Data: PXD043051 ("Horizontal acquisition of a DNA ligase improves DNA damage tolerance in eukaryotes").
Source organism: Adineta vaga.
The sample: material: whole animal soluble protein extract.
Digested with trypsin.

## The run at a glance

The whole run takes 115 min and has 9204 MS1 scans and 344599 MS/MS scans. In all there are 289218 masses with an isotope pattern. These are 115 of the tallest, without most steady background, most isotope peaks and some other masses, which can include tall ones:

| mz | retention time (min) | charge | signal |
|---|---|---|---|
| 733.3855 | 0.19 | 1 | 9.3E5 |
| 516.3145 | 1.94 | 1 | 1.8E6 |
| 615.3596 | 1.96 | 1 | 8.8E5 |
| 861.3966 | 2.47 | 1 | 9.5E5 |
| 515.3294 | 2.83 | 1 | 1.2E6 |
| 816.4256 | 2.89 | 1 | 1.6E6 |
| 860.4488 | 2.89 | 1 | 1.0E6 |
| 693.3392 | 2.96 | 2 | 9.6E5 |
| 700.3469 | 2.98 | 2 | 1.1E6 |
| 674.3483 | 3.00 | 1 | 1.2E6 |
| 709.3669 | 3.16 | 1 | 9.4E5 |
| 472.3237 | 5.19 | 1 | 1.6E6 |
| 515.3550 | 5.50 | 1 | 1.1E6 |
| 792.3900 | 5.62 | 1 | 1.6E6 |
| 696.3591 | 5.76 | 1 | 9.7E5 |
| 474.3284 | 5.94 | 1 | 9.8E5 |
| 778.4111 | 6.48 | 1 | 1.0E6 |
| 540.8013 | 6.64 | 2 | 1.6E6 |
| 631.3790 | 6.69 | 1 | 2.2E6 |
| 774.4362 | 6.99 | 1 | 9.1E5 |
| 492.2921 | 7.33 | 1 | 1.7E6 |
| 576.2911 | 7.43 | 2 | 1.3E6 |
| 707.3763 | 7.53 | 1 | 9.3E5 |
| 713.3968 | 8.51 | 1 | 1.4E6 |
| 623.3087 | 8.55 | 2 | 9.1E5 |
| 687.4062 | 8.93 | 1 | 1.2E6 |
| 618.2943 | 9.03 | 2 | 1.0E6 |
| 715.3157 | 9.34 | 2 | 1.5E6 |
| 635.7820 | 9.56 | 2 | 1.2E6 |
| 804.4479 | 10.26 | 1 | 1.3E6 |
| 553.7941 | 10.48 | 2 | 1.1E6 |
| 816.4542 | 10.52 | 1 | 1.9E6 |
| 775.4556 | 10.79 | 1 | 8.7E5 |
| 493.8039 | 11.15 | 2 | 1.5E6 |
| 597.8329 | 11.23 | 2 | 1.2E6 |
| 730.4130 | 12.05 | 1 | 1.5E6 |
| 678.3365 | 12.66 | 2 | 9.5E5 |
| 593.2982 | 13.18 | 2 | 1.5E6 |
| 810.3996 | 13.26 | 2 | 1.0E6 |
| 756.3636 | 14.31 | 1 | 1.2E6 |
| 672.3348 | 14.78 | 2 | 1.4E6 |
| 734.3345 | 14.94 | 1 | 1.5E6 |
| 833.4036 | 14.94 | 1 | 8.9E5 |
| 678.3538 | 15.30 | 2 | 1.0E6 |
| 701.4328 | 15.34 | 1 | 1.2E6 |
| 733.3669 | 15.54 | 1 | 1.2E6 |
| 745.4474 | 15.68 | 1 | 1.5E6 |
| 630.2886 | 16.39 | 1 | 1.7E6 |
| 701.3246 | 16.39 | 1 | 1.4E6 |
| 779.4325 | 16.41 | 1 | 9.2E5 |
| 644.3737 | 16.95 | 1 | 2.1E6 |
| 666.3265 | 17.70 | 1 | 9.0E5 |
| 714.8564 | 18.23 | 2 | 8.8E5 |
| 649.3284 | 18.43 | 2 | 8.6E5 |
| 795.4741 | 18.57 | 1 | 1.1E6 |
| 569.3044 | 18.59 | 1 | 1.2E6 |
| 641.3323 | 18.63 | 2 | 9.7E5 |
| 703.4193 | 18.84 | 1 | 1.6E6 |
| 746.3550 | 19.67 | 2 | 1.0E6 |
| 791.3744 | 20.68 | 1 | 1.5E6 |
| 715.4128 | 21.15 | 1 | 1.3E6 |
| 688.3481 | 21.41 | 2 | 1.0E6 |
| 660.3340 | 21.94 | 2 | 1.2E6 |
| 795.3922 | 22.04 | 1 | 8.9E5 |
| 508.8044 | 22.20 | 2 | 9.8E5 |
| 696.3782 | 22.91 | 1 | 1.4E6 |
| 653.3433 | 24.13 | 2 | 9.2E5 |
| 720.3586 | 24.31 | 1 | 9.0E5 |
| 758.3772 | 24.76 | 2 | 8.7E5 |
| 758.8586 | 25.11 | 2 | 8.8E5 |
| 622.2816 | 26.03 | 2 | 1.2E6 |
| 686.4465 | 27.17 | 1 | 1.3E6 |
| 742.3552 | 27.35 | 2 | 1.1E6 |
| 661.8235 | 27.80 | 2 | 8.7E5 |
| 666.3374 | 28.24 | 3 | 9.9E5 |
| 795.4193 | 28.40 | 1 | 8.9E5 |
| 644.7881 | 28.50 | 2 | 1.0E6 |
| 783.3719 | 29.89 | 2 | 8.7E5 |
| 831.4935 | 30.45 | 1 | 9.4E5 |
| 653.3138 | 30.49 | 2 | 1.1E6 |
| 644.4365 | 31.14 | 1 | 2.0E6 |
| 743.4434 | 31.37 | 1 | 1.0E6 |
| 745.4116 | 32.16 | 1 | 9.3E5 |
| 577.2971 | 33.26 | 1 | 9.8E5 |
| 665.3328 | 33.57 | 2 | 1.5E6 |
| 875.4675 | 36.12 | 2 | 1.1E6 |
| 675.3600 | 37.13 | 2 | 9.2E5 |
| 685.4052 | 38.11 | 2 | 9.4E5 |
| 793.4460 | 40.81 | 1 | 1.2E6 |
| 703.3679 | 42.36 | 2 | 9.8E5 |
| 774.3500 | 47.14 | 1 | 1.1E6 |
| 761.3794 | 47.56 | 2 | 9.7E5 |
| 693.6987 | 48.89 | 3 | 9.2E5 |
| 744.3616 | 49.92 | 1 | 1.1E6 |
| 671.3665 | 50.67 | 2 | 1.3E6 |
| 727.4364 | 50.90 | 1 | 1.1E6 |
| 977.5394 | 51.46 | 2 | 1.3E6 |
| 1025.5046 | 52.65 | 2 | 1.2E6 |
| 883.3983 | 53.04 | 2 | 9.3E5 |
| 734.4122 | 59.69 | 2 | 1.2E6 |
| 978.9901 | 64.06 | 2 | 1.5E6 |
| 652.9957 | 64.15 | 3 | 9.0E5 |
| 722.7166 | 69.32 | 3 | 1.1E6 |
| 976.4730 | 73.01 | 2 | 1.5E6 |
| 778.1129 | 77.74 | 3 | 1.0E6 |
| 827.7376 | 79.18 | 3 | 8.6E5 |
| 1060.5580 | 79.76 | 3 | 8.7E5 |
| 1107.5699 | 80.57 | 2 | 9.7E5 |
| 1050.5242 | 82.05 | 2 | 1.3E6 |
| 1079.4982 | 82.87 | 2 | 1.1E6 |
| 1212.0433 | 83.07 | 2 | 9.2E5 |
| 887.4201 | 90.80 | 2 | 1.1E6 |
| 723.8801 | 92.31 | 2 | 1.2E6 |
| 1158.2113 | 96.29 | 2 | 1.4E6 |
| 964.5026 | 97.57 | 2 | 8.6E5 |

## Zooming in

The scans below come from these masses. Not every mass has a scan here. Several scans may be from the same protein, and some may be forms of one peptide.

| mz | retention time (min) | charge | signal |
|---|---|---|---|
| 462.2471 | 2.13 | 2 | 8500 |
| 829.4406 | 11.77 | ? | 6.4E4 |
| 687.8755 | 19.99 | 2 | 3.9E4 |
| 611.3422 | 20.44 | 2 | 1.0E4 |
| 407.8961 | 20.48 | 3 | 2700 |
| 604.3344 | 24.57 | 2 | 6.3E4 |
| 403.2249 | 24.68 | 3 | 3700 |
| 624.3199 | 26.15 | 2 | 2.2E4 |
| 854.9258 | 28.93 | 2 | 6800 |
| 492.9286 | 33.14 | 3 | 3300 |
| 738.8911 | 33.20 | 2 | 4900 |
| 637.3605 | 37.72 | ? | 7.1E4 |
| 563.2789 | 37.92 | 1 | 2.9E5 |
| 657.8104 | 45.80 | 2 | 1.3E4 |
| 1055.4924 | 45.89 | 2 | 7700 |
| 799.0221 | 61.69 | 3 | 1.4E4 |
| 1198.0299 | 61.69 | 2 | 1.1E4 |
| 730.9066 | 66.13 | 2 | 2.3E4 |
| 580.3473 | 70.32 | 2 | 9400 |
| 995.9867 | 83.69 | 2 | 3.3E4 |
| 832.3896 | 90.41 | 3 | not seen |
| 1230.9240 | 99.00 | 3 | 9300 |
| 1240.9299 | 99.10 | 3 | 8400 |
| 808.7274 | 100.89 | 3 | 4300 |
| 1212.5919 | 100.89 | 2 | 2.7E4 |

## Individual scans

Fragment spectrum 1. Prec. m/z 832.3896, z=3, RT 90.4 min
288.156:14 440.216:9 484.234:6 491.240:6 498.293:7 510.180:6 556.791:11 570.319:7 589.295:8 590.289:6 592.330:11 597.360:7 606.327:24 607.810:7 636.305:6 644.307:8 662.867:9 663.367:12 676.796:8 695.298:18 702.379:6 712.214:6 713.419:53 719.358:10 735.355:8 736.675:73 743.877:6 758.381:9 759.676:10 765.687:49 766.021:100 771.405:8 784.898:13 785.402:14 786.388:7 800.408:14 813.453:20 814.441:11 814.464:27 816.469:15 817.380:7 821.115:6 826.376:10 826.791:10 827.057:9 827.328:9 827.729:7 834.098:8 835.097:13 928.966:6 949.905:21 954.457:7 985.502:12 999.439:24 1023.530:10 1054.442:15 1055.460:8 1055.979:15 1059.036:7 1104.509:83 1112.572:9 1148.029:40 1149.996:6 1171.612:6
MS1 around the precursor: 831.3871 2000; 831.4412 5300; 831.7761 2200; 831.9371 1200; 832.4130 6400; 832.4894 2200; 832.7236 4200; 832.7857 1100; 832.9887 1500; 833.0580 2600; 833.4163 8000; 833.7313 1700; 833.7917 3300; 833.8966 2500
Best candidate: SLSPIVDC[+57.0215]GVHYIDIMC[+57.0215]QMTR
Estimated probability: 90%
Protein: Uncharacterized protein (BJG266_LOCUS16853, A0A814I3A3, Adineta steineri)
Marked peaks:
| m/z | ion |
|---|---|
| 695.298 | y5+ |
| 1054.442 | y8+ |
| 949.905 | y15++ |
| 999.439 | y16++ |
| 1055.979 | y17++ |
| 1104.509 | y18++ |
| 736.675 | y18+++ |
| 1148.029 | y19++ |
| 765.687 | y19+++ |
| 288.156 | b3+ |
| 498.293 | b5+ |
| 597.360 | b6+ |
| 766.021 | y19+++ isotope |

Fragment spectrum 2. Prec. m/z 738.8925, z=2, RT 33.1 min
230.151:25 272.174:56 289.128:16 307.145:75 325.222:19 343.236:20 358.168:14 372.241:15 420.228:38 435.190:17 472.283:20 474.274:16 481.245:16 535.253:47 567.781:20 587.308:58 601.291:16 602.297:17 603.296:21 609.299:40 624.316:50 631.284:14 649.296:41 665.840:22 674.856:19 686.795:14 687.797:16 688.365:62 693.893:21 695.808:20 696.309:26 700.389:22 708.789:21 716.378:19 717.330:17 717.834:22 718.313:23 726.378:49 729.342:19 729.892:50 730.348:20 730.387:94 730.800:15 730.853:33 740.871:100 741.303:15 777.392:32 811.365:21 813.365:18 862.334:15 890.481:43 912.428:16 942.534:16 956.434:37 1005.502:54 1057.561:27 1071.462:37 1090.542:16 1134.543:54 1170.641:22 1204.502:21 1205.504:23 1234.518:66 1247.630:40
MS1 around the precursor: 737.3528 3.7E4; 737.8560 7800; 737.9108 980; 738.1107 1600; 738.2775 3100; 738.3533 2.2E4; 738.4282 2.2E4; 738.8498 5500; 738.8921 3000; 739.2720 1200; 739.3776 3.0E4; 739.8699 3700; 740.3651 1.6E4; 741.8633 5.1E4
Best candidate: TKLEDLKNDIC[+57.0215]K
Estimated probability: 99%
Protein: a variant or close relative of Ubiquitin carboxyl-terminal hydrolase (EDS130_LOCUS7752, A0A813X4X9, Adineta ricciae)
Marked peaks:
| m/z | ion |
|---|---|
| 307.145 | y2+ |
| 420.228 | y3+ |
| 535.253 | y4+ |
| 649.296 | y5+ |
| 777.392 | y6+ |
| 890.481 | y7+ |
| 1005.502 | y8+ |
| 1134.543 | y9+ |
| 567.781 | y9++ |
| 1247.630 | y10+ |
| 624.316 | y10++ |
| 688.365 | y11++ |
| 230.151 | b2+ |
| 343.236 | b3+ |
| 472.283 | b4+ |
| 587.308 | b5+ |
| 700.389 | b6+ |
| 942.534 | b8+ |
| 1057.561 | b9+ |
| 1170.641 | b10+ |
| 665.840 | b11++ |
| 631.284 | y5-H2O+ |
| 325.222 | b3-H2O+ |
| 729.892 | precursor-H2O++ |
| 730.387 | precursor-NH3++ |
Probably mixed in: TELHQSDMFDPR/2 at m/z 738.33, with y2+ 272.174, b4+ 481.245, b5+ 609.299, b7+ 811.365, b10+ 1204.502

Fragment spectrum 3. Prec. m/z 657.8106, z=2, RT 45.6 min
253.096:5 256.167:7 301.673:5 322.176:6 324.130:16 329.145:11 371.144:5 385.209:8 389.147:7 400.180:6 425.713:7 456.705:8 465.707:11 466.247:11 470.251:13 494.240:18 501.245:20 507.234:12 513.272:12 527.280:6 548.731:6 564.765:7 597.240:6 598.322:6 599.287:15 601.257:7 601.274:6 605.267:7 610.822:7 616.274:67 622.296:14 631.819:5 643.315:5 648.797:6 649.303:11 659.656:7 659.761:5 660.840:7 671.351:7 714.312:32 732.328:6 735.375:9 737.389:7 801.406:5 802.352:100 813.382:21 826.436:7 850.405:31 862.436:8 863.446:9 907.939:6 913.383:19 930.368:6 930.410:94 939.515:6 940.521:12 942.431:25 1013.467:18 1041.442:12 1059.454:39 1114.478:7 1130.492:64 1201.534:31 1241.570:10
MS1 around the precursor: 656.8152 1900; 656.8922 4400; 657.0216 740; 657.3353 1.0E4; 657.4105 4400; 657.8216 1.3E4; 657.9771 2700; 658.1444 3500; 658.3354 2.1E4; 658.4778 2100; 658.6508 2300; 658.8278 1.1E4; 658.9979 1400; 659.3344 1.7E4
Best candidate: LAAEQWDYYR
Estimated probability: 99%
Protein: Ubiquitin carboxyl-terminal hydrolase (EDS130_LOCUS7752, A0A813X4X9, Adineta ricciae)
Marked peaks:
| m/z | ion |
|---|---|
| 501.245 | y3+ |
| 616.274 | y4+ |
| 802.352 | y5+ |
| 930.410 | y6+ |
| 465.707 | y6++ |
| 1059.454 | y7+ |
| 1130.492 | y8+ |
| 1201.534 | y9+ |
| 601.274 | y9++ |
| 256.167 | b3+ |
| 385.209 | b4+ |
| 513.272 | b5+ |
| 913.383 | y6-NH3+ |
| 456.705 | y6-H2O++ |
| 1041.442 | y7-H2O+ |
| 648.797 | precursor-H2O++ |
| 649.303 | precursor-NH3++ |
| 329.145 | internal AEQ |

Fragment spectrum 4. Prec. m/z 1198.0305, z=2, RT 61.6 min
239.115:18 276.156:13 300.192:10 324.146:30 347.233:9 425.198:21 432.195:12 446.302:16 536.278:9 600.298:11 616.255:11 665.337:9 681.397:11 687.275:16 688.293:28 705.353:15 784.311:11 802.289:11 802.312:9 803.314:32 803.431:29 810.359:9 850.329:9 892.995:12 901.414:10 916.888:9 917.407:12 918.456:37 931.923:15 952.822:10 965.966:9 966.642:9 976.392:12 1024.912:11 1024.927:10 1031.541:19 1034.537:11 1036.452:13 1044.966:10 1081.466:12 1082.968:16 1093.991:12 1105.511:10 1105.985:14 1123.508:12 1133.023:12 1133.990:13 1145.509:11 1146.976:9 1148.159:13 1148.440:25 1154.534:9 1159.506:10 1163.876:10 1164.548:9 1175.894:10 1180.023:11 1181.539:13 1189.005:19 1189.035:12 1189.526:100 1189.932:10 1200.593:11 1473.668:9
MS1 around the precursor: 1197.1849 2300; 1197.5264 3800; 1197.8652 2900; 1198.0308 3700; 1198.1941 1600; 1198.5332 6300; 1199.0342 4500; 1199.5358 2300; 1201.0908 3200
Best candidate: WHTFDDSC[+57.0215]VTDIDENNVISK
Estimated probability: 99%
Protein: a variant or close relative of Ubiquitin carboxyl-terminal hydrolase (EDS130_LOCUS7752, A0A813X4X9, Adineta ricciae)
Marked peaks:
| m/z | ion |
|---|---|
| 347.233 | y3+ |
| 446.302 | y4+ |
| 803.431 | y7+ |
| 918.456 | y8+ |
| 1031.541 | y9+ |
| 1036.452 | y18++ |
| 324.146 | b2+ |
| 425.198 | b3+ |
| 687.275 | b5+ |
| 802.312 | b6+ |
| 1148.440 | b9+ |
| 1024.912 | b17++ |
| 1081.466 | b18++ |
| 901.414 | y8-NH3+ |
| 665.337 | y12-NH3++ |
| 784.311 | b6-H2O+ |
| 616.255 | b10-H2O++ |
| 1189.035 | precursor-H2O++ |
| 1189.526 | precursor-NH3++ |
| 239.115 | internal HT |
| 300.192 | internal VIS |

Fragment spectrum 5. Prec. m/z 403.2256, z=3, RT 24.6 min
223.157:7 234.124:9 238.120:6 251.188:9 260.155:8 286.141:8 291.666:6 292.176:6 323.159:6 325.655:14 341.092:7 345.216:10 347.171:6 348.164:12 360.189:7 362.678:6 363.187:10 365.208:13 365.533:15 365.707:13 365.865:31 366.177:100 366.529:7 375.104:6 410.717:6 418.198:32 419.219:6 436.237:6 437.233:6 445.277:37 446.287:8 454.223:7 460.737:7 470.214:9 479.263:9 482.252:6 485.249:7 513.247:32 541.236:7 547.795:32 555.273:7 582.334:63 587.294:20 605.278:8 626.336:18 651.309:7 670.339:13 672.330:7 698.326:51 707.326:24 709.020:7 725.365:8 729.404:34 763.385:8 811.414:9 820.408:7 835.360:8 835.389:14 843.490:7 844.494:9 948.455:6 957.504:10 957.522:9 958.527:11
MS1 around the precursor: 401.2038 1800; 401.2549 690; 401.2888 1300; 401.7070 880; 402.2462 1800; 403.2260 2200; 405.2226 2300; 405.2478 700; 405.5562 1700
Best candidate: IHDIFHGQIK
Estimated probability: 99%
Protein: Ubiquitin carboxyl-terminal hydrolase (EDS130_LOCUS7752, A0A813X4X9, Adineta ricciae)
Marked peaks:
| m/z | ion |
|---|---|
| 445.277 | y4+ |
| 582.334 | y5+ |
| 291.666 | y5++ |
| 729.404 | y6+ |
| 365.208 | y6++ |
| 957.522 | y8+ |
| 547.795 | y9++ |
| 366.177 | b3+ |
| 479.263 | b4+ |
| 626.336 | b5+ |
| 763.385 | b6+ |
| 820.408 | b7+ |
| 410.717 | b7++ |
| 948.455 | b8+ |
| 348.164 | b3-H2O+ |
| 223.157 | a2+ |
| 470.214 | internal FHGQ |
| 513.247 | internal HDIF |

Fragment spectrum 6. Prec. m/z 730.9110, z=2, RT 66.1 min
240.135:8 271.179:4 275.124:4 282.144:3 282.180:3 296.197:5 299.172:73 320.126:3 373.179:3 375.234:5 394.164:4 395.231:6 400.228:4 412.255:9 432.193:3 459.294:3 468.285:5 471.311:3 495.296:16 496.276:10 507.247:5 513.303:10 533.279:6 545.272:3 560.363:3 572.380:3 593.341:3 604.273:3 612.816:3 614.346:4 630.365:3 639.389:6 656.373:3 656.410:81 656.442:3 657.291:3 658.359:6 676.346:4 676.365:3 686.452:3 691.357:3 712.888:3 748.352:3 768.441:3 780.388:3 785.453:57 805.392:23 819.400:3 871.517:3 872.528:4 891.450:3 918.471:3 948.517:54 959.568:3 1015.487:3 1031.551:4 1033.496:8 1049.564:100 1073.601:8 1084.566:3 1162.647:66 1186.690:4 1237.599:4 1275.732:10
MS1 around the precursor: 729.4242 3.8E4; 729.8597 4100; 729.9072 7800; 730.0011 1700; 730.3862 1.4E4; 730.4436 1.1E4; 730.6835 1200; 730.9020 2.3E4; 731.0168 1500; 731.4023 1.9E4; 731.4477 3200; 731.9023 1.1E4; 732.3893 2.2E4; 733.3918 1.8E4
Best candidate: NAILTYEPLALSR
Estimated probability: 99%
Protein: Ubiquitin carboxyl-terminal hydrolase (EDS130_LOCUS7752, A0A813X4X9, Adineta ricciae)
Marked peaks:
| m/z | ion |
|---|---|
| 375.234 | y3+ |
| 656.410 | y6+ |
| 785.453 | y7+ |
| 948.517 | y8+ |
| 1049.564 | y9+ |
| 1162.647 | y10+ |
| 1275.732 | y11+ |
| 299.172 | b3+ |
| 412.255 | b4+ |
| 513.303 | b5+ |
| 676.365 | b6+ |
| 639.389 | y6-NH3+ |
| 1031.551 | y9-H2O+ |
| 282.144 | b3-NH3+ |
| 395.231 | b4-NH3+ |
| 495.296 | b5-H2O+ |
| 496.276 | b5-NH3+ |
| 658.359 | b6-H2O+ |
| 271.179 | a3+ |
| 282.180 | internal PLA |
| 394.164 | internal TYE |
| 507.247 | internal LTYE |

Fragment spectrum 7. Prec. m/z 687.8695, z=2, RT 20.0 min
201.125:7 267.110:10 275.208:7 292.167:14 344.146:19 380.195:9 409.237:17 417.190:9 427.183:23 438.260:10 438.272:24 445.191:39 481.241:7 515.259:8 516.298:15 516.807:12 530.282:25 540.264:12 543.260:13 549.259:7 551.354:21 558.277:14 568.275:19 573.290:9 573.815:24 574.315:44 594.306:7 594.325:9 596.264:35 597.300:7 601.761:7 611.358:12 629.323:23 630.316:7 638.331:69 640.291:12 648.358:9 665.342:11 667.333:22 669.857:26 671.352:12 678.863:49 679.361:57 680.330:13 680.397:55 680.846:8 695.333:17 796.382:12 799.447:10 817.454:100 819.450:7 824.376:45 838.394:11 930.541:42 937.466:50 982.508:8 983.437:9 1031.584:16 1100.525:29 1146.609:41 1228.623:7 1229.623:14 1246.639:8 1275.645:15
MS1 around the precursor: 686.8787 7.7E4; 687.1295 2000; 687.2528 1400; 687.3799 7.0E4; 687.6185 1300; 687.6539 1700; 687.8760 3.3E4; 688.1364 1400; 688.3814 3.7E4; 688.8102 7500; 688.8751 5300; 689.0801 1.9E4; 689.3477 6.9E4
Best candidate: IEDTVHELYKK
Estimated probability: 70%
Alternatives: IDETVHELYKK (prob. 30%)
The peaks leave doubt about the order of one residue pair.
Protein: TMEM205-like domain-containing protein (XAT740_LOCUS23937, A0A814WT02, Adineta ricciae), if the peptide is right
Marked peaks (top candidate):
| m/z | ion |
|---|---|
| 275.208 | y2+ |
| 438.272 | y3+ |
| 551.354 | y4+ |
| 680.397 | y5+ |
| 817.454 | y6+ |
| 409.237 | y6++ |
| 558.277 | b5+ |
| 695.333 | b6+ |
| 824.376 | b7+ |
| 937.466 | b8+ |
| 1100.525 | b9+ |
| 1228.623 | b10+ |
| 799.447 | y6-H2O+ |
| 540.264 | b5-H2O+ |
| 530.282 | a5+ |
| 796.382 | a7+ |
| 678.863 | precursor-H2O++ |
| 679.361 | precursor-NH3++ |
| 380.195 | internal HEL |
| 445.191 | internal EDTV |
| 543.260 | internal HELY |

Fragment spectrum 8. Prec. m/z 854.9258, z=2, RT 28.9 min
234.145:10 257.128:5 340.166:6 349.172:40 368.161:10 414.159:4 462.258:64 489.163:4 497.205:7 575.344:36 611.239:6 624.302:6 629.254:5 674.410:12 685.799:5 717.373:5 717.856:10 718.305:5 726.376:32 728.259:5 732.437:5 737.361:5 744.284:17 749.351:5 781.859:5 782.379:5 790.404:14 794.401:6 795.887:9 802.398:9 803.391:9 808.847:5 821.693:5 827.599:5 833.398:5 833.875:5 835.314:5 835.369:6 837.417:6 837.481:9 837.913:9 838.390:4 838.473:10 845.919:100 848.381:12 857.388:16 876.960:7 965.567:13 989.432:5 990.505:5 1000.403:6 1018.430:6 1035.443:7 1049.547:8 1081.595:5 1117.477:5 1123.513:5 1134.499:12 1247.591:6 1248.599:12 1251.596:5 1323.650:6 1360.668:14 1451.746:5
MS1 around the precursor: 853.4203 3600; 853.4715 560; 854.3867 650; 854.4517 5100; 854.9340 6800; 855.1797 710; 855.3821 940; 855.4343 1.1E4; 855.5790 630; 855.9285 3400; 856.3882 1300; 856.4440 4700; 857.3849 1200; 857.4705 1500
Best candidate: unidentified

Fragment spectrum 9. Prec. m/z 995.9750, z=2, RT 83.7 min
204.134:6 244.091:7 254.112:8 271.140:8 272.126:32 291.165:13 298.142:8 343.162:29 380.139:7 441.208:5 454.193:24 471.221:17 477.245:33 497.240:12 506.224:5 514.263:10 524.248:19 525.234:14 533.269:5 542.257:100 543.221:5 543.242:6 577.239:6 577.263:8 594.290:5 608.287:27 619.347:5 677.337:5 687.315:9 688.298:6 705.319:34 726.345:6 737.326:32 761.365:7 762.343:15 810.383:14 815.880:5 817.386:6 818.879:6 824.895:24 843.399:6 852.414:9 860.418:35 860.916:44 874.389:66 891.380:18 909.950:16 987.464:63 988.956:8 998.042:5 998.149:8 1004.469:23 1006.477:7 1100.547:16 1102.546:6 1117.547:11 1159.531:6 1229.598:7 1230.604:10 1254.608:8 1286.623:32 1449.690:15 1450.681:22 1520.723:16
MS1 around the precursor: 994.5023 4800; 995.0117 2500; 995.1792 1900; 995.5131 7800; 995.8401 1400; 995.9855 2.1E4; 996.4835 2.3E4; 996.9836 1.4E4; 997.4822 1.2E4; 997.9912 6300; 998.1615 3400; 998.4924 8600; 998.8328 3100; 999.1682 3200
Best candidate: GDVAQAYGELIHEMWSGK
Estimated probability: 99%
Protein: a variant or close relative of Ubiquitin carboxyl-terminal hydrolase (EDS130_LOCUS7752, A0A813X4X9, Adineta ricciae)
Marked peaks:
| m/z | ion |
|---|---|
| 204.134 | y2+ |
| 291.165 | y3+ |
| 477.245 | y4+ |
| 608.287 | y5+ |
| 737.326 | y6+ |
| 874.389 | y7+ |
| 987.464 | y8+ |
| 1100.547 | y9+ |
| 1229.598 | y10+ |
| 1286.623 | y11+ |
| 1449.690 | y12+ |
| 1520.723 | y13+ |
| 824.895 | y14++ |
| 860.418 | y15++ |
| 909.950 | y16++ |
| 272.126 | b3+ |
| 343.162 | b4+ |
| 471.221 | b5+ |
| 542.257 | b6+ |
| 705.319 | b7+ |
| 762.343 | b8+ |
| 891.380 | b9+ |
| 1004.469 | b10+ |
| 1117.547 | b11+ |
| 1254.608 | b12+ |
| 815.880 | y14-H2O++ |
| 254.112 | b3-H2O+ |
| 454.193 | b5-NH3+ |
| 524.248 | b6-H2O+ |
| 525.234 | b6-NH3+ |
| 687.315 | b7-H2O+ |
| 688.298 | b7-NH3+ |
| 514.263 | a6+ |
| 271.140 | internal AQA |
| 860.916 | y15++ isotope |
| 1230.604 | y10+ isotope |
| 1450.681 | y12+ isotope |

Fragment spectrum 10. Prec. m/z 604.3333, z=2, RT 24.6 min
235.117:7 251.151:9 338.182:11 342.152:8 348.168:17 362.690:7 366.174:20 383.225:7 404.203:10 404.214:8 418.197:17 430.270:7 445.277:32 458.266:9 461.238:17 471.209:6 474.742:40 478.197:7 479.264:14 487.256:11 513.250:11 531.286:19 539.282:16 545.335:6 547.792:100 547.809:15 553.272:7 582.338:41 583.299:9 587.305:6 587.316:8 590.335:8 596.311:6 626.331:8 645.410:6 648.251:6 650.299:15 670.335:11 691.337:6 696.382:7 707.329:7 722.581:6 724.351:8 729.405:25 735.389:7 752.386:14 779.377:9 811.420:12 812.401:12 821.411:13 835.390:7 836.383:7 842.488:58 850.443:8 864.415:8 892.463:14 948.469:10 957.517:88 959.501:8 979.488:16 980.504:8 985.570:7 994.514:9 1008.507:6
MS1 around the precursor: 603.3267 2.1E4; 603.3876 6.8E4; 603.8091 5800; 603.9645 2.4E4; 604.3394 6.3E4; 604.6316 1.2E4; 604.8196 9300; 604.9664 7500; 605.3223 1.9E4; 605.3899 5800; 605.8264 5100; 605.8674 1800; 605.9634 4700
Same neutral mass as scan 5, at another charge and at about the same time. The peaks in common include scan 5's b4+, b5+, b8+, y4+, y5+, y6+, y8+ and y9++.
Best candidate: IHDIFHGQIK
Estimated probability: 99%
Protein: Ubiquitin carboxyl-terminal hydrolase (EDS130_LOCUS7752, A0A813X4X9, Adineta ricciae)
Marked peaks:
| m/z | ion |
|---|---|
| 445.277 | y4+ |
| 582.338 | y5+ |
| 729.405 | y6+ |
| 842.488 | y7+ |
| 957.517 | y8+ |
| 547.792 | y9++ |
| 251.151 | b2+ |
| 366.174 | b3+ |
| 479.264 | b4+ |
| 626.331 | b5+ |
| 948.469 | b8+ |
| 474.742 | b8++ |
| 531.286 | b9++ |
| 539.282 | y9-NH3++ |
| 348.168 | b3-H2O+ |
| 338.182 | a3+ |
| 513.250 | internal HDIF |

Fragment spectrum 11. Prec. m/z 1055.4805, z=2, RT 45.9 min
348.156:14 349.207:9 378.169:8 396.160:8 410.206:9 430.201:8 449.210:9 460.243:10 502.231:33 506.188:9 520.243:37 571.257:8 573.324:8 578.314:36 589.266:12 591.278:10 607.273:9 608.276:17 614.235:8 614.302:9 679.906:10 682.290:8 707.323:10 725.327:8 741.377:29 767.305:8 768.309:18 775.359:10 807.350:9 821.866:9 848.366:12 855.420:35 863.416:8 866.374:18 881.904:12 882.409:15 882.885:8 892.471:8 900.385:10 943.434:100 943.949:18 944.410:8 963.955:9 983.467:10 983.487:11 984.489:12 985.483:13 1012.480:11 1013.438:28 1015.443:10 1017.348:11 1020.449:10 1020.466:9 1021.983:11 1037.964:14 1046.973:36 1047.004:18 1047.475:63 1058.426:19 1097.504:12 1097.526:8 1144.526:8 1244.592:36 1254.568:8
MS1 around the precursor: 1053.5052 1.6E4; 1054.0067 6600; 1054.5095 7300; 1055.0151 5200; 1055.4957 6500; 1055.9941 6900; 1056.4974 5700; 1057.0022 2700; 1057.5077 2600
Best candidate: SPYTASC[+57.0215]VFNQNYTQTTK
Estimated probability: 99%
Protein: a variant or close relative of Ubiquitin carboxyl-terminal hydrolase (EDS130_LOCUS7752, A0A813X4X9, Adineta ricciae)
Marked peaks:
| m/z | ion |
|---|---|
| 349.207 | y3+ |
| 578.314 | y5+ |
| 741.377 | y6+ |
| 855.420 | y7+ |
| 983.487 | y8+ |
| 1097.526 | y9+ |
| 1244.592 | y10+ |
| 881.904 | y15++ |
| 348.156 | b3+ |
| 449.210 | b4+ |
| 520.243 | b5+ |
| 607.273 | b6+ |
| 767.305 | b7+ |
| 866.374 | b8+ |
| 1013.438 | b9+ |
| 460.243 | y4-NH3+ |
| 502.231 | b5-H2O+ |
| 589.266 | b6-H2O+ |
| 848.366 | b8-H2O+ |
| 1046.973 | precursor-NH3++ |
| 882.409 | y15++ isotope |
| 984.489 | y8+ isotope |
| 1047.475 | precursor-NH3++ isotope |

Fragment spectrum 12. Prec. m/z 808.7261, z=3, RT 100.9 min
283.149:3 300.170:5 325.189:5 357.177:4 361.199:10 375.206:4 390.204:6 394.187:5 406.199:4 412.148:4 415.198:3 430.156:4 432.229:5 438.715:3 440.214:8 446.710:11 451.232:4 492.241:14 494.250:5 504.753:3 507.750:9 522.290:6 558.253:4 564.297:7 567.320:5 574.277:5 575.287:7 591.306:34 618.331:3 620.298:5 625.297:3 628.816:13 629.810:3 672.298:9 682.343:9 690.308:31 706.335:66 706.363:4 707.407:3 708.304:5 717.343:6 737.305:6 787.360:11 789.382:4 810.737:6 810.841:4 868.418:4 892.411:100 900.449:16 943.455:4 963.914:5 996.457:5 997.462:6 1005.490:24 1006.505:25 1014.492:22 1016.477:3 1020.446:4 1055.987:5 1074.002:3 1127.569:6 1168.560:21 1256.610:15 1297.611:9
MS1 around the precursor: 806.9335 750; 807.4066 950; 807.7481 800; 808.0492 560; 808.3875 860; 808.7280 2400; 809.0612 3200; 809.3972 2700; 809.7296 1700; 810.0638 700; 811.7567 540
Best candidate: FLEGQDPLNIEYLWDVMWR
Estimated probability: 99%
Protein: Mandelate racemase/muconate lactonizing enzyme C-terminal domain-containing protein (JYZ213_LOCUS24770, A0A814TN92, Adineta steineri)
Marked peaks:
| m/z | ion |
|---|---|
| 361.199 | y2+ |
| 492.241 | y3+ |
| 591.306 | y4+ |
| 706.335 | y5+ |
| 892.411 | y6+ |
| 446.710 | y6++ |
| 1005.490 | y7+ |
| 1168.560 | y8+ |
| 1297.611 | y9+ |
| 390.204 | b3+ |
| 575.287 | b5+ |
| 690.308 | b6+ |
| 787.360 | b7+ |
| 900.449 | b8+ |
| 1014.492 | b9+ |
| 1127.569 | b10+ |
| 1256.610 | b11+ |
| 574.277 | y4-NH3+ |
| 494.250 | y7-H2O++ |
| 1074.002 | y17-NH3++ |
| 558.253 | b5-NH3+ |
| 672.298 | b6-H2O+ |
| 997.462 | b9-NH3+ |
| 300.170 | internal LW |
| 325.189 | internal PLN |
| 357.177 | internal NIE |
| 406.199 | internal IEY |
| 415.198 | internal LWD |
| 430.156 | internal EGQD |
| 440.214 | internal DPLN |

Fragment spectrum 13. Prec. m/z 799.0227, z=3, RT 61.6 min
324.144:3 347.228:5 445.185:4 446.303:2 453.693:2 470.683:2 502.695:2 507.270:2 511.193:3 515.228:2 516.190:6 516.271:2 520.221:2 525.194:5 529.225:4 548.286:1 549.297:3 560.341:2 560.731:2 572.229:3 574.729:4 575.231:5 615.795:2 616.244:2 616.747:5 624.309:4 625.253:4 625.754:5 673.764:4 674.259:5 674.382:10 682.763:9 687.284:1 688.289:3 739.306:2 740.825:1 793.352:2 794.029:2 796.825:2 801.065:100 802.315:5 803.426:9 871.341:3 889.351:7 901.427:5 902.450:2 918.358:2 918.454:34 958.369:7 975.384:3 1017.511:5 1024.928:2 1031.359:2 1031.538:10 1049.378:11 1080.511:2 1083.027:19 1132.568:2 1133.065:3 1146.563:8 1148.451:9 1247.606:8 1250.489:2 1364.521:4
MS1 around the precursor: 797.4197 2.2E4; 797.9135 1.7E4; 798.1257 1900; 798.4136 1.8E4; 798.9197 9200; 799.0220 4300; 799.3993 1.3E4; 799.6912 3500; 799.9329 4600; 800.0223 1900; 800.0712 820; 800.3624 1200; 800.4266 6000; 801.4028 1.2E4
The same neutral mass as scan 4, in a different charge state and at about the same time. Recurring here: scan 4's b6+, b9+, b17++, y3+, y4+, y7+, y8+ and y9+.
Best candidate: WHTFDDSC[+57.0215]VTDIDENNVISK
Estimated probability: 99%
Protein: a variant or close relative of Ubiquitin carboxyl-terminal hydrolase (EDS130_LOCUS7752, A0A813X4X9, Adineta ricciae)
Marked peaks:
| m/z | ion |
|---|---|
| 347.228 | y3+ |
| 446.303 | y4+ |
| 560.341 | y5+ |
| 674.382 | y6+ |
| 803.426 | y7+ |
| 918.454 | y8+ |
| 1031.538 | y9+ |
| 516.271 | y9++ |
| 1146.563 | y10+ |
| 1247.606 | y11+ |
| 624.309 | y11++ |
| 324.144 | b2+ |
| 687.284 | b5+ |
| 802.315 | b6+ |
| 889.351 | b7+ |
| 1049.378 | b8+ |
| 525.194 | b8++ |
| 1148.451 | b9+ |
| 574.729 | b9++ |
| 625.253 | b10++ |
| 1364.521 | b11+ |
| 682.763 | b11++ |
| 739.306 | b12++ |
| 796.825 | b13++ |
| 918.358 | b15++ |
| 975.384 | b16++ |
| 1024.928 | b17++ |
| 901.427 | y8-NH3+ |
| 507.270 | y9-H2O++ |
| 615.795 | y11-NH3++ |
| 871.341 | b7-H2O+ |
| 1031.359 | b8-H2O+ |
| 516.190 | b8-H2O++ |
| 616.244 | b10-H2O++ |
| 673.764 | b11-H2O++ |
| 793.352 | precursor-NH3+++ |
| 575.231 | b9++ isotope |
| 625.754 | b10++ isotope |
| 674.259 | b11-H2O++ isotope |

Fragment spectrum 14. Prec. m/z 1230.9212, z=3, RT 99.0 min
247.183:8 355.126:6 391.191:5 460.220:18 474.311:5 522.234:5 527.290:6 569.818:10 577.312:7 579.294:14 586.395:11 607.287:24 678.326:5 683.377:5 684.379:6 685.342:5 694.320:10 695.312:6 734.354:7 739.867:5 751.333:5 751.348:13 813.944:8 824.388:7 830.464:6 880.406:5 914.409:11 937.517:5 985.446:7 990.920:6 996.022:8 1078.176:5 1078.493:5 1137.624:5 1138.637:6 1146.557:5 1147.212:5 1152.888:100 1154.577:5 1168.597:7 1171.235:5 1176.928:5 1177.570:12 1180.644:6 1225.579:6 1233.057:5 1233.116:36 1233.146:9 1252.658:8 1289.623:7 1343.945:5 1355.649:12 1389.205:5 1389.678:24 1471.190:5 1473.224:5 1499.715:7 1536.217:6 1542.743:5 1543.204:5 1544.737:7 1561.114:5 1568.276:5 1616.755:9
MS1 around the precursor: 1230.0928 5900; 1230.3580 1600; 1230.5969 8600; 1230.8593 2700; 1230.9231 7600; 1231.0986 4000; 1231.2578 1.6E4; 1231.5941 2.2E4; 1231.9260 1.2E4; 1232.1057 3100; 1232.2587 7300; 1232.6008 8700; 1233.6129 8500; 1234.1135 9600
Best candidate: YAPQFSGYAQQDSQEFMSFLLDGLHEDLNLVK
Estimated probability: 90%
Protein: a variant or close relative of Ubiquitin carboxyl-terminal hydrolase (EDS130_LOCUS7752, A0A813X4X9, Adineta ricciae)
Marked peaks:
| m/z | ion |
|---|---|
| 586.395 | y5+ |
| 830.464 | y7+ |
| 1137.624 | y10+ |
| 1252.658 | y11+ |
| 683.377 | y12++ |
| 996.022 | y17++ |
| 1289.623 | y22++ |
| 1542.743 | y27++ |
| 1152.888 | y30+++ |
| 460.220 | b4+ |
| 607.287 | b5+ |
| 694.320 | b6+ |
| 751.348 | b7+ |
| 914.409 | b8+ |
| 985.446 | b9+ |
| 579.294 | a5+ |
| 1138.637 | y10+ isotope |

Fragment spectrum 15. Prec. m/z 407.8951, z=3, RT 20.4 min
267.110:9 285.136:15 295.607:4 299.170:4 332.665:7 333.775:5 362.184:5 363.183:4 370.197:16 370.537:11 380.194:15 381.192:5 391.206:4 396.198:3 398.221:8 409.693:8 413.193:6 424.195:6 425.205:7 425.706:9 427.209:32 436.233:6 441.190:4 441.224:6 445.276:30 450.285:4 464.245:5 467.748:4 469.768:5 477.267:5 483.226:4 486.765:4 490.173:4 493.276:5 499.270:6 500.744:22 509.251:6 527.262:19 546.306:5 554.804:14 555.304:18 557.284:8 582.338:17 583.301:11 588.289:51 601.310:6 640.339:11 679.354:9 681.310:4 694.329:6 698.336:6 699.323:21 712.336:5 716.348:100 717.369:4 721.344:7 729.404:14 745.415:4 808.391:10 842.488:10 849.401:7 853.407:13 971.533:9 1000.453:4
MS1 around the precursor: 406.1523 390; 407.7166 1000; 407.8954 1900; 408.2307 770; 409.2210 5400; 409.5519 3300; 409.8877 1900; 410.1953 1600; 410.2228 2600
Best candidate: none found

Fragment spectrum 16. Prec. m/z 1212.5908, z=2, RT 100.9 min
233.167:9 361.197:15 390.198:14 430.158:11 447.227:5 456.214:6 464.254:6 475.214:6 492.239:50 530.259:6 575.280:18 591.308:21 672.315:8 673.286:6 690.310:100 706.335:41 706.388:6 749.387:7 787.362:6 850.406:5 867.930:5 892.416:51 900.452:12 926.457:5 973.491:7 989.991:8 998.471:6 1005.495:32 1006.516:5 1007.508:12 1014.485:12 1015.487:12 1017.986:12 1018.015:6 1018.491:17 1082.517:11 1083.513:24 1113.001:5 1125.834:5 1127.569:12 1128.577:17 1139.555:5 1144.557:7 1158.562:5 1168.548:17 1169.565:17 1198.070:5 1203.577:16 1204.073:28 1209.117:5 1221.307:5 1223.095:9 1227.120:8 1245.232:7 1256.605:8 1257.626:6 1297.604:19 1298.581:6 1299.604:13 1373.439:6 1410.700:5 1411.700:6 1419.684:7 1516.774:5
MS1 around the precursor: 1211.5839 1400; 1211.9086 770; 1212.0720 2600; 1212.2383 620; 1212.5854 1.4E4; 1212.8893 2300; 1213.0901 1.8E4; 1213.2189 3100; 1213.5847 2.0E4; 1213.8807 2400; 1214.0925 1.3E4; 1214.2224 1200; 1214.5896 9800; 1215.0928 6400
The same neutral mass as scan 12, at another charge and at about the same time. Recurring here: that scan's y2+, y3+, y4+, y5+, y6+, y7+, y8+ and y9+.
Best candidate: FLEGQDPLNIEYLWDVMWR
Estimated probability: 99%
Protein: Mandelate racemase/muconate lactonizing enzyme C-terminal domain-containing protein (JYZ213_LOCUS24770, A0A814TN92, Adineta steineri)
Marked peaks:
| m/z | ion |
|---|---|
| 361.197 | y2+ |
| 492.239 | y3+ |
| 591.308 | y4+ |
| 706.335 | y5+ |
| 892.416 | y6+ |
| 1005.495 | y7+ |
| 1168.548 | y8+ |
| 1297.604 | y9+ |
| 1410.700 | y10+ |
| 867.930 | y13++ |
| 1017.986 | y16++ |
| 1082.517 | y17++ |
| 390.198 | b3+ |
| 447.227 | b4+ |
| 575.280 | b5+ |
| 690.310 | b6+ |
| 787.362 | b7+ |
| 900.452 | b8+ |
| 1014.485 | b9+ |
| 1127.569 | b10+ |
| 1256.605 | b11+ |
| 1419.684 | b12+ |
| 475.214 | y3-NH3+ |
| 673.286 | b6-NH3+ |
| 233.167 | a2+ |
| 1203.577 | precursor-H2O++ |
| 1204.073 | precursor-NH3++ |
| 430.158 | internal EGQD |
| 1015.487 | b9+ isotope |
| 1018.491 | y16++ isotope |
| 1411.700 | y10+ isotope |

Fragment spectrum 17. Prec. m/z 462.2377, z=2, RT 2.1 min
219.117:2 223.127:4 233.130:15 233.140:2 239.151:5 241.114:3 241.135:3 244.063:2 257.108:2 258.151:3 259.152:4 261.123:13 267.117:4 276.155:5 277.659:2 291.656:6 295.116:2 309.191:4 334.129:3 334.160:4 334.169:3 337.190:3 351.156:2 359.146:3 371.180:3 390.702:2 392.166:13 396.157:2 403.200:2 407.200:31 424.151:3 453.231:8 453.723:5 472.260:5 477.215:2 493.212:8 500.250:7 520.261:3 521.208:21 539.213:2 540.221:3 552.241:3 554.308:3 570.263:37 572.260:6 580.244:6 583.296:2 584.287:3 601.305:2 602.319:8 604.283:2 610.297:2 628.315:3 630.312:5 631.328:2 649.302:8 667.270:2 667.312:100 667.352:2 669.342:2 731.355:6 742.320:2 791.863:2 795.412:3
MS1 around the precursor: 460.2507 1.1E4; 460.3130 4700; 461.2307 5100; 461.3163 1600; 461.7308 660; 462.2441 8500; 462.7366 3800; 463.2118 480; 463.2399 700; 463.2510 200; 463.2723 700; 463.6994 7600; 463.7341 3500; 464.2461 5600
Best candidate: QKPYMEK
Estimated probability: 90%
Protein: Ubiquitin carboxyl-terminal hydrolase (EDS130_LOCUS7752, A0A813X4X9, Adineta ricciae)
Marked peaks:
| m/z | ion |
|---|---|
| 276.155 | y2+ |
| 407.200 | y3+ |
| 570.263 | y4+ |
| 667.312 | y5+ |
| 334.160 | y5++ |
| 795.412 | y6+ |
| 552.241 | y4-H2O+ |
| 649.302 | y5-H2O+ |
| 239.151 | b2-H2O+ |
| 337.190 | b3-NH3+ |
| 500.250 | b4-NH3+ |
| 630.312 | b5-H2O+ |
| 453.231 | precursor-H2O++ |
| 453.723 | precursor-NH3++ |
| 233.130 | internal PY-CO |
| 261.123 | internal PY |
| 392.166 | internal PYM |
| 520.261 | internal KPYM |
| 521.208 | internal PYME |

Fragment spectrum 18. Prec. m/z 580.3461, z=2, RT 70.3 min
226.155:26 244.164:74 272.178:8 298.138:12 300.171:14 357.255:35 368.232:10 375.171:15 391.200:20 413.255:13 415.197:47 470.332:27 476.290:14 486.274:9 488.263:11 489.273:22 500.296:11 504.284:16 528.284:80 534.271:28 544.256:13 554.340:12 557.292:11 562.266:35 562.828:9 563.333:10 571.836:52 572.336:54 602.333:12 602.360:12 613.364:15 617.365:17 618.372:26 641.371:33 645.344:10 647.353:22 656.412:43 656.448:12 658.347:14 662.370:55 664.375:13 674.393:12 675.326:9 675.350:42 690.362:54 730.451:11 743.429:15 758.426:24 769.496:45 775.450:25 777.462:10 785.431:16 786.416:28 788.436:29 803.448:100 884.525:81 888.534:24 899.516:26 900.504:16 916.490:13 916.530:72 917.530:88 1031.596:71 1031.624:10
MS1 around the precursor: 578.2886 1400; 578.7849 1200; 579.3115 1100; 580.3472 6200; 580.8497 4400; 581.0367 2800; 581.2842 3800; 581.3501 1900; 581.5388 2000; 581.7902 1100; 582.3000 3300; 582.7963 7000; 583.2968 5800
Best candidate: KFDLWLLPK
Estimated probability: 50%
Alternatives: KFDIWLLPK (prob. 50%)
Mass alone cannot separate the I and L versions.
Protein: a variant or close relative of Ubiquitin carboxyl-terminal hydrolase (EDS130_LOCUS7752, A0A813X4X9, Adineta ricciae)
Marked peaks (top candidate):
| m/z | ion |
|---|---|
| 244.164 | y2+ |
| 357.255 | y3+ |
| 470.332 | y4+ |
| 656.412 | y5+ |
| 769.496 | y6+ |
| 884.525 | y7+ |
| 1031.596 | y8+ |
| 391.200 | b3+ |
| 504.284 | b4+ |
| 690.362 | b5+ |
| 803.448 | b6+ |
| 916.530 | b7+ |
| 226.155 | y2-H2O+ |
| 486.274 | b4-H2O+ |
| 785.431 | b6-H2O+ |
| 786.416 | b6-NH3+ |
| 899.516 | b7-NH3+ |
| 476.290 | a4+ |
| 662.370 | a5+ |
| 775.450 | a6+ |
| 888.534 | a7+ |
| 571.836 | precursor-NH3++ |
| 272.178 | internal LW-CO |
| 300.171 | internal LW |
| 413.255 | internal LWL |
| 415.197 | internal DLW |
| 528.284 | internal DLWL |
| 562.266 | internal FDLW |
| 572.336 | precursor-NH3++ isotope |

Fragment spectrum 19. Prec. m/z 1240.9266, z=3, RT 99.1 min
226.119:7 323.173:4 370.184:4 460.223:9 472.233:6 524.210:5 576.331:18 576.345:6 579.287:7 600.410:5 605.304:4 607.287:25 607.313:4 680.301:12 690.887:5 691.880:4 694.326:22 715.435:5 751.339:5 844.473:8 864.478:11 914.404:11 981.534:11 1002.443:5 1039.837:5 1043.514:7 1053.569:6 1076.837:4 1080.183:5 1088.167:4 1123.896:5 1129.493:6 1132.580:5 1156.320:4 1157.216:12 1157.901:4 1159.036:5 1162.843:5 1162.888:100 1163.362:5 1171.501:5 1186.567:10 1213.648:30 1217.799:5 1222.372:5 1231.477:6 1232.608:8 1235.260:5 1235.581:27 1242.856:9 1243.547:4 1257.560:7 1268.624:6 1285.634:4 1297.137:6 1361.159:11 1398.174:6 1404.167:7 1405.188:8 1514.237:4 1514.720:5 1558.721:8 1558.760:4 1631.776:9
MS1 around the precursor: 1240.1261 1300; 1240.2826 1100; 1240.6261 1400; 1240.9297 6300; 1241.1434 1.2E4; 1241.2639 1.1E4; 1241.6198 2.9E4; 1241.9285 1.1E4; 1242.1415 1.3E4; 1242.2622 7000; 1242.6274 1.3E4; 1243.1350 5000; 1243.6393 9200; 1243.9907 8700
Best candidate: YAPQFSGYSQQDSQEFMSFLLDGLHEDLNLIK
Estimated probability: 90%
Protein: Ubiquitin carboxyl-terminal hydrolase (EDS130_LOCUS7752, A0A813X4X9, Adineta ricciae)
Marked peaks:
| m/z | ion |
|---|---|
| 600.410 | y5+ |
| 715.435 | y6+ |
| 844.473 | y7+ |
| 981.534 | y8+ |
| 576.331 | y10++ |
| 1232.608 | y21++ |
| 1404.167 | y24++ |
| 1514.237 | y26++ |
| 1162.888 | y30+++ |
| 1186.567 | y31+++ |
| 460.223 | b4+ |
| 607.287 | b5+ |
| 694.326 | b6+ |
| 751.339 | b7+ |
| 914.404 | b8+ |
| 1129.493 | b10+ |
| 1257.560 | b11+ |
| 1235.260 | precursor-NH3+++ |
| 680.301 | internal PQFSGY |

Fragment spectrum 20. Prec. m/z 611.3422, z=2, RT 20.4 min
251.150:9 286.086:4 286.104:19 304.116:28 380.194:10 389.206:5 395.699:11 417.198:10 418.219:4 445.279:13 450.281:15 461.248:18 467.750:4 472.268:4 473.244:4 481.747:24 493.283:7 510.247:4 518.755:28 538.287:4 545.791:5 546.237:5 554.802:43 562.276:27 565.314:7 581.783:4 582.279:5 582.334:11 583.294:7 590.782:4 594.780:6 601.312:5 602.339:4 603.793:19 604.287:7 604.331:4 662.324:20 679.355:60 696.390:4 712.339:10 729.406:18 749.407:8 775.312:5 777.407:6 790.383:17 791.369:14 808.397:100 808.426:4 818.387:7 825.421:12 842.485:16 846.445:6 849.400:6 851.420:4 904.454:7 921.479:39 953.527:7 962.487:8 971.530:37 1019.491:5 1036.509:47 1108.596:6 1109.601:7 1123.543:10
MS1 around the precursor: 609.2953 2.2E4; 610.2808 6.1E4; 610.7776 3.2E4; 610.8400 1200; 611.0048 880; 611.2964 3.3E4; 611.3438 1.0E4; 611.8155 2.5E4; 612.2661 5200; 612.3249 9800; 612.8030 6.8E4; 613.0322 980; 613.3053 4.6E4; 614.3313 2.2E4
Best candidate: no reliable match

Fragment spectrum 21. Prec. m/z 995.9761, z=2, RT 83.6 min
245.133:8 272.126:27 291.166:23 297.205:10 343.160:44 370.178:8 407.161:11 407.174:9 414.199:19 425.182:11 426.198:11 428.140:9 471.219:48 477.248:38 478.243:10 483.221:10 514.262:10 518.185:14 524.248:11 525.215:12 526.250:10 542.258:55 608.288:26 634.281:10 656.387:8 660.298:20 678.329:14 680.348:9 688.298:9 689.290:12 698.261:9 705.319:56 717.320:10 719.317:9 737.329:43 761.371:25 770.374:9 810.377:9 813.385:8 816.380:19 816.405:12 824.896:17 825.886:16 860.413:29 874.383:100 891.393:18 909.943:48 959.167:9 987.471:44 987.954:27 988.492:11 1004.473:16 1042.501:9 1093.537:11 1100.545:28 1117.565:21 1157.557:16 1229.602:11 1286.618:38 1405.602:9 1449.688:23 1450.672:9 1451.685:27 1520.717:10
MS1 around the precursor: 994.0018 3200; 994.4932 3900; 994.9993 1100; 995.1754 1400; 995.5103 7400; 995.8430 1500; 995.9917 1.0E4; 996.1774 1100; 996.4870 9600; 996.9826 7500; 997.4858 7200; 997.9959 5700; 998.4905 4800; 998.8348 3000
The same precursor as scan 9 and at about the same time. Recurring here: that scan's y9+, y10+, y11+, y12+, y13+, y14++, y15++ and y16++.
Best candidate: GDVAQAYGELIHEMWSGK
Estimated probability: 99%
Protein: a variant or close relative of Ubiquitin carboxyl-terminal hydrolase (EDS130_LOCUS7752, A0A813X4X9, Adineta ricciae)
Marked peaks:
| m/z | ion |
|---|---|
| 291.166 | y3+ |
| 477.248 | y4+ |
| 608.288 | y5+ |
| 737.329 | y6+ |
| 874.383 | y7+ |
| 987.471 | y8+ |
| 1100.545 | y9+ |
| 1229.602 | y10+ |
| 1286.618 | y11+ |
| 1449.688 | y12+ |
| 1520.717 | y13+ |
| 824.896 | y14++ |
| 860.413 | y15++ |
| 909.943 | y16++ |
| 272.126 | b3+ |
| 343.160 | b4+ |
| 471.219 | b5+ |
| 542.258 | b6+ |
| 705.319 | b7+ |
| 891.393 | b9+ |
| 1004.473 | b10+ |
| 1117.565 | b11+ |
| 719.317 | y6-H2O+ |
| 816.380 | y14-NH3++ |
| 524.248 | b6-H2O+ |
| 688.298 | b7-NH3+ |
| 514.262 | a6+ |
| 414.199 | internal DVAQ |

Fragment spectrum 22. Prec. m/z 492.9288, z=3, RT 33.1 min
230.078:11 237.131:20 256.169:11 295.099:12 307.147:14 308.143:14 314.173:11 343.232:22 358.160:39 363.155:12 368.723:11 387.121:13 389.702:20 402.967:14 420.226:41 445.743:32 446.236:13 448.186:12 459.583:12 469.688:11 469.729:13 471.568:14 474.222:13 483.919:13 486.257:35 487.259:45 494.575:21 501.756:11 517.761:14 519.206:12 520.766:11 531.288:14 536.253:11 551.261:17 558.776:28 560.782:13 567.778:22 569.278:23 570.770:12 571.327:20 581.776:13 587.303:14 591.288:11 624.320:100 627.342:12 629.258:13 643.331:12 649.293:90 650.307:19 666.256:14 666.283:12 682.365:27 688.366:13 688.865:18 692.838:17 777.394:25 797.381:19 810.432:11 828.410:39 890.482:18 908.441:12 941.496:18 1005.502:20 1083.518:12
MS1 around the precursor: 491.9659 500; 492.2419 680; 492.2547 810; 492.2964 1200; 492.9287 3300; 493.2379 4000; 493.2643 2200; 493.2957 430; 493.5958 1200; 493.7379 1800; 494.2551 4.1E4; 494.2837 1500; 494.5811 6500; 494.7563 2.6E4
Same neutral mass as scan 2, in a different charge state and at about the same time. The peaks in common include that scan's y3+, y5+, y6+, y7+, y8+, y9++, y10++ and y11++.
Best candidate: TKLEDLKNDIC[+57.0215]K
Estimated probability: 99%
Protein: a variant or close relative of Ubiquitin carboxyl-terminal hydrolase (EDS130_LOCUS7752, A0A813X4X9, Adineta ricciae)
Marked peaks:
| m/z | ion |
|---|---|
| 307.147 | y2+ |
| 420.226 | y3+ |
| 649.293 | y5+ |
| 777.394 | y6+ |
| 890.482 | y7+ |
| 445.743 | y7++ |
| 1005.502 | y8+ |
| 567.778 | y9++ |
| 624.320 | y10++ |
| 688.366 | y11++ |
| 343.232 | b3+ |
| 587.303 | b5+ |
| 558.776 | y9-H2O++ |
| 520.766 | b9-NH3++ |
| 487.259 | precursor-NH3+++ |
| 230.078 | internal ND |
| 358.160 | internal LED |
| 486.257 | internal KLED |
| 688.865 | y11++ isotope |

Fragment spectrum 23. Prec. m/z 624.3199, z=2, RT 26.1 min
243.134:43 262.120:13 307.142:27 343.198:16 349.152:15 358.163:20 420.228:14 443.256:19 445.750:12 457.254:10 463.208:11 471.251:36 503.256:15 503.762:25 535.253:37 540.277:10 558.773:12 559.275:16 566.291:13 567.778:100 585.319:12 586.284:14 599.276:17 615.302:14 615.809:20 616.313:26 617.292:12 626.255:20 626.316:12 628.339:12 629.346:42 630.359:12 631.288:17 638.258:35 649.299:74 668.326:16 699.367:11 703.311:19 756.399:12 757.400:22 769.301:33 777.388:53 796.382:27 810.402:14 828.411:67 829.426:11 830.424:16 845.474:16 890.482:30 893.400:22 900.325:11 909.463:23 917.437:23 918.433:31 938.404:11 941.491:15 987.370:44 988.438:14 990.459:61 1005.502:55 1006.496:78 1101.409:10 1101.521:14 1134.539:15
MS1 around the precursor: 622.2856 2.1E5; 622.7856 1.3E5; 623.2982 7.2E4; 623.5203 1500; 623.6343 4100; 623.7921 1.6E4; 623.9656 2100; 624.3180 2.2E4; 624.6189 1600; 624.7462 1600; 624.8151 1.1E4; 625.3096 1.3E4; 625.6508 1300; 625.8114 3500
Against scan 22, this peptide measures about 229.14 Da lighter. Recurring here: scan 22's y2+, y3+, y5+, y6+, y7+, y7++, y8+ and y9++. Moved by the same mass: scan 22's b5+ to 358.163 (b3+ here).
Best candidate: LEDLKNDIC[+57.0215]K
Estimated probability: 99%
Protein: a variant or close relative of Ubiquitin carboxyl-terminal hydrolase (EDS130_LOCUS7752, A0A813X4X9, Adineta ricciae)
Marked peaks:
| m/z | ion |
|---|---|
| 307.142 | y2+ |
| 420.228 | y3+ |
| 535.253 | y4+ |
| 649.299 | y5+ |
| 777.388 | y6+ |
| 890.482 | y7+ |
| 445.750 | y7++ |
| 1005.502 | y8+ |
| 503.256 | y8++ |
| 1134.539 | y9+ |
| 567.778 | y9++ |
| 243.134 | b2+ |
| 358.163 | b3+ |
| 471.251 | b4+ |
| 828.411 | b7+ |
| 941.491 | b8+ |
| 1101.521 | b9+ |
| 631.288 | y5-H2O+ |
| 558.773 | y9-H2O++ |
| 810.402 | b7-H2O+ |
| 615.302 | precursor-H2O++ |
| 615.809 | precursor-NH3++ |
| 559.275 | y9-H2O++ isotope |
| 616.313 | precursor-NH3++ isotope |

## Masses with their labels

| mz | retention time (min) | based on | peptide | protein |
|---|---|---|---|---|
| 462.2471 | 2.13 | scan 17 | QKPYMEK | Ubiquitin carboxyl-terminal hydrolase (A0A813X4X9) |
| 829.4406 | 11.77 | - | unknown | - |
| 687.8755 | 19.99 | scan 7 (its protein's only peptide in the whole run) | IEDTVHELYKK (uncertain) | TMEM205-like domain-containing protein (A0A814WT02), if the peptide is right (rests on one peptide) |
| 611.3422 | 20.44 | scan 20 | unknown | - |
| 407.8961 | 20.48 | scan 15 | unknown | - |
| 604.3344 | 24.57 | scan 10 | IHDIFHGQIK | Ubiquitin carboxyl-terminal hydrolase (A0A813X4X9) |
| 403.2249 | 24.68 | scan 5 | IHDIFHGQIK | Ubiquitin carboxyl-terminal hydrolase (A0A813X4X9) |
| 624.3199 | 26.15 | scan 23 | LEDLKNDIC[+57.0215]K | a variant or close relative of Ubiquitin carboxyl-terminal hydrolase (A0A813X4X9) |
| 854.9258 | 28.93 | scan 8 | unknown | - |
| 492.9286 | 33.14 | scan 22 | TKLEDLKNDIC[+57.0215]K | a variant or close relative of Ubiquitin carboxyl-terminal hydrolase (A0A813X4X9) |
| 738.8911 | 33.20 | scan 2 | TKLEDLKNDIC[+57.0215]K | a variant or close relative of Ubiquitin carboxyl-terminal hydrolase (A0A813X4X9) |
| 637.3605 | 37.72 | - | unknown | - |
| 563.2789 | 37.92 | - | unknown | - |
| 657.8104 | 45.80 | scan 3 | LAAEQWDYYR | Ubiquitin carboxyl-terminal hydrolase (A0A813X4X9) |
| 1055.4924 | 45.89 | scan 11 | SPYTASC[+57.0215]VFNQNYTQTTK | a variant or close relative of Ubiquitin carboxyl-terminal hydrolase (A0A813X4X9) |
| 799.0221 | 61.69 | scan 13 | WHTFDDSC[+57.0215]VTDIDENNVISK | a variant or close relative of Ubiquitin carboxyl-terminal hydrolase (A0A813X4X9) |
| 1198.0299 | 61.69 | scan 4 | WHTFDDSC[+57.0215]VTDIDENNVISK | a variant or close relative of Ubiquitin carboxyl-terminal hydrolase (A0A813X4X9) |
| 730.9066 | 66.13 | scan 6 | NAILTYEPLALSR | Ubiquitin carboxyl-terminal hydrolase (A0A813X4X9) |
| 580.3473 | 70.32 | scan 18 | KFDLWLLPK (I or L uncertain) | a variant or close relative of Ubiquitin carboxyl-terminal hydrolase (A0A813X4X9) |
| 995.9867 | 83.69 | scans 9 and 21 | GDVAQAYGELIHEMWSGK | a variant or close relative of Ubiquitin carboxyl-terminal hydrolase (A0A813X4X9) |
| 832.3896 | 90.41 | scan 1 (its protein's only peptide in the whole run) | SLSPIVDC[+57.0215]GVHYIDIMC[+57.0215]QMTR | Uncharacterized protein (A0A814I3A3) (rests on one peptide) |
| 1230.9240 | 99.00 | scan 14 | YAPQFSGYAQQDSQEFMSFLLDGLHEDLNLVK | a variant or close relative of Ubiquitin carboxyl-terminal hydrolase (A0A813X4X9) |
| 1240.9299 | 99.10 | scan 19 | YAPQFSGYSQQDSQEFMSFLLDGLHEDLNLIK | Ubiquitin carboxyl-terminal hydrolase (A0A813X4X9) |
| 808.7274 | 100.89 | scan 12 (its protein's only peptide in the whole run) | FLEGQDPLNIEYLWDVMWR | Mandelate racemase/muconate lactonizing enzyme C-terminal domain-containing protein (A0A814TN92) (rests on one peptide) |
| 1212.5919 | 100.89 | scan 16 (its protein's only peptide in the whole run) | FLEGQDPLNIEYLWDVMWR | Mandelate racemase/muconate lactonizing enzyme C-terminal domain-containing protein (A0A814TN92) (rests on one peptide) |

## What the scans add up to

- Scans 2, 3, 4, 5, 6, 9, 10, 11, 13, 14, 17, 18, 19, 21, 22 and 23: 12 peptides of Ubiquitin carboxyl-terminal hydrolase (EDS130_LOCUS7752, A0A813X4X9, Adineta ricciae) or of its close relatives.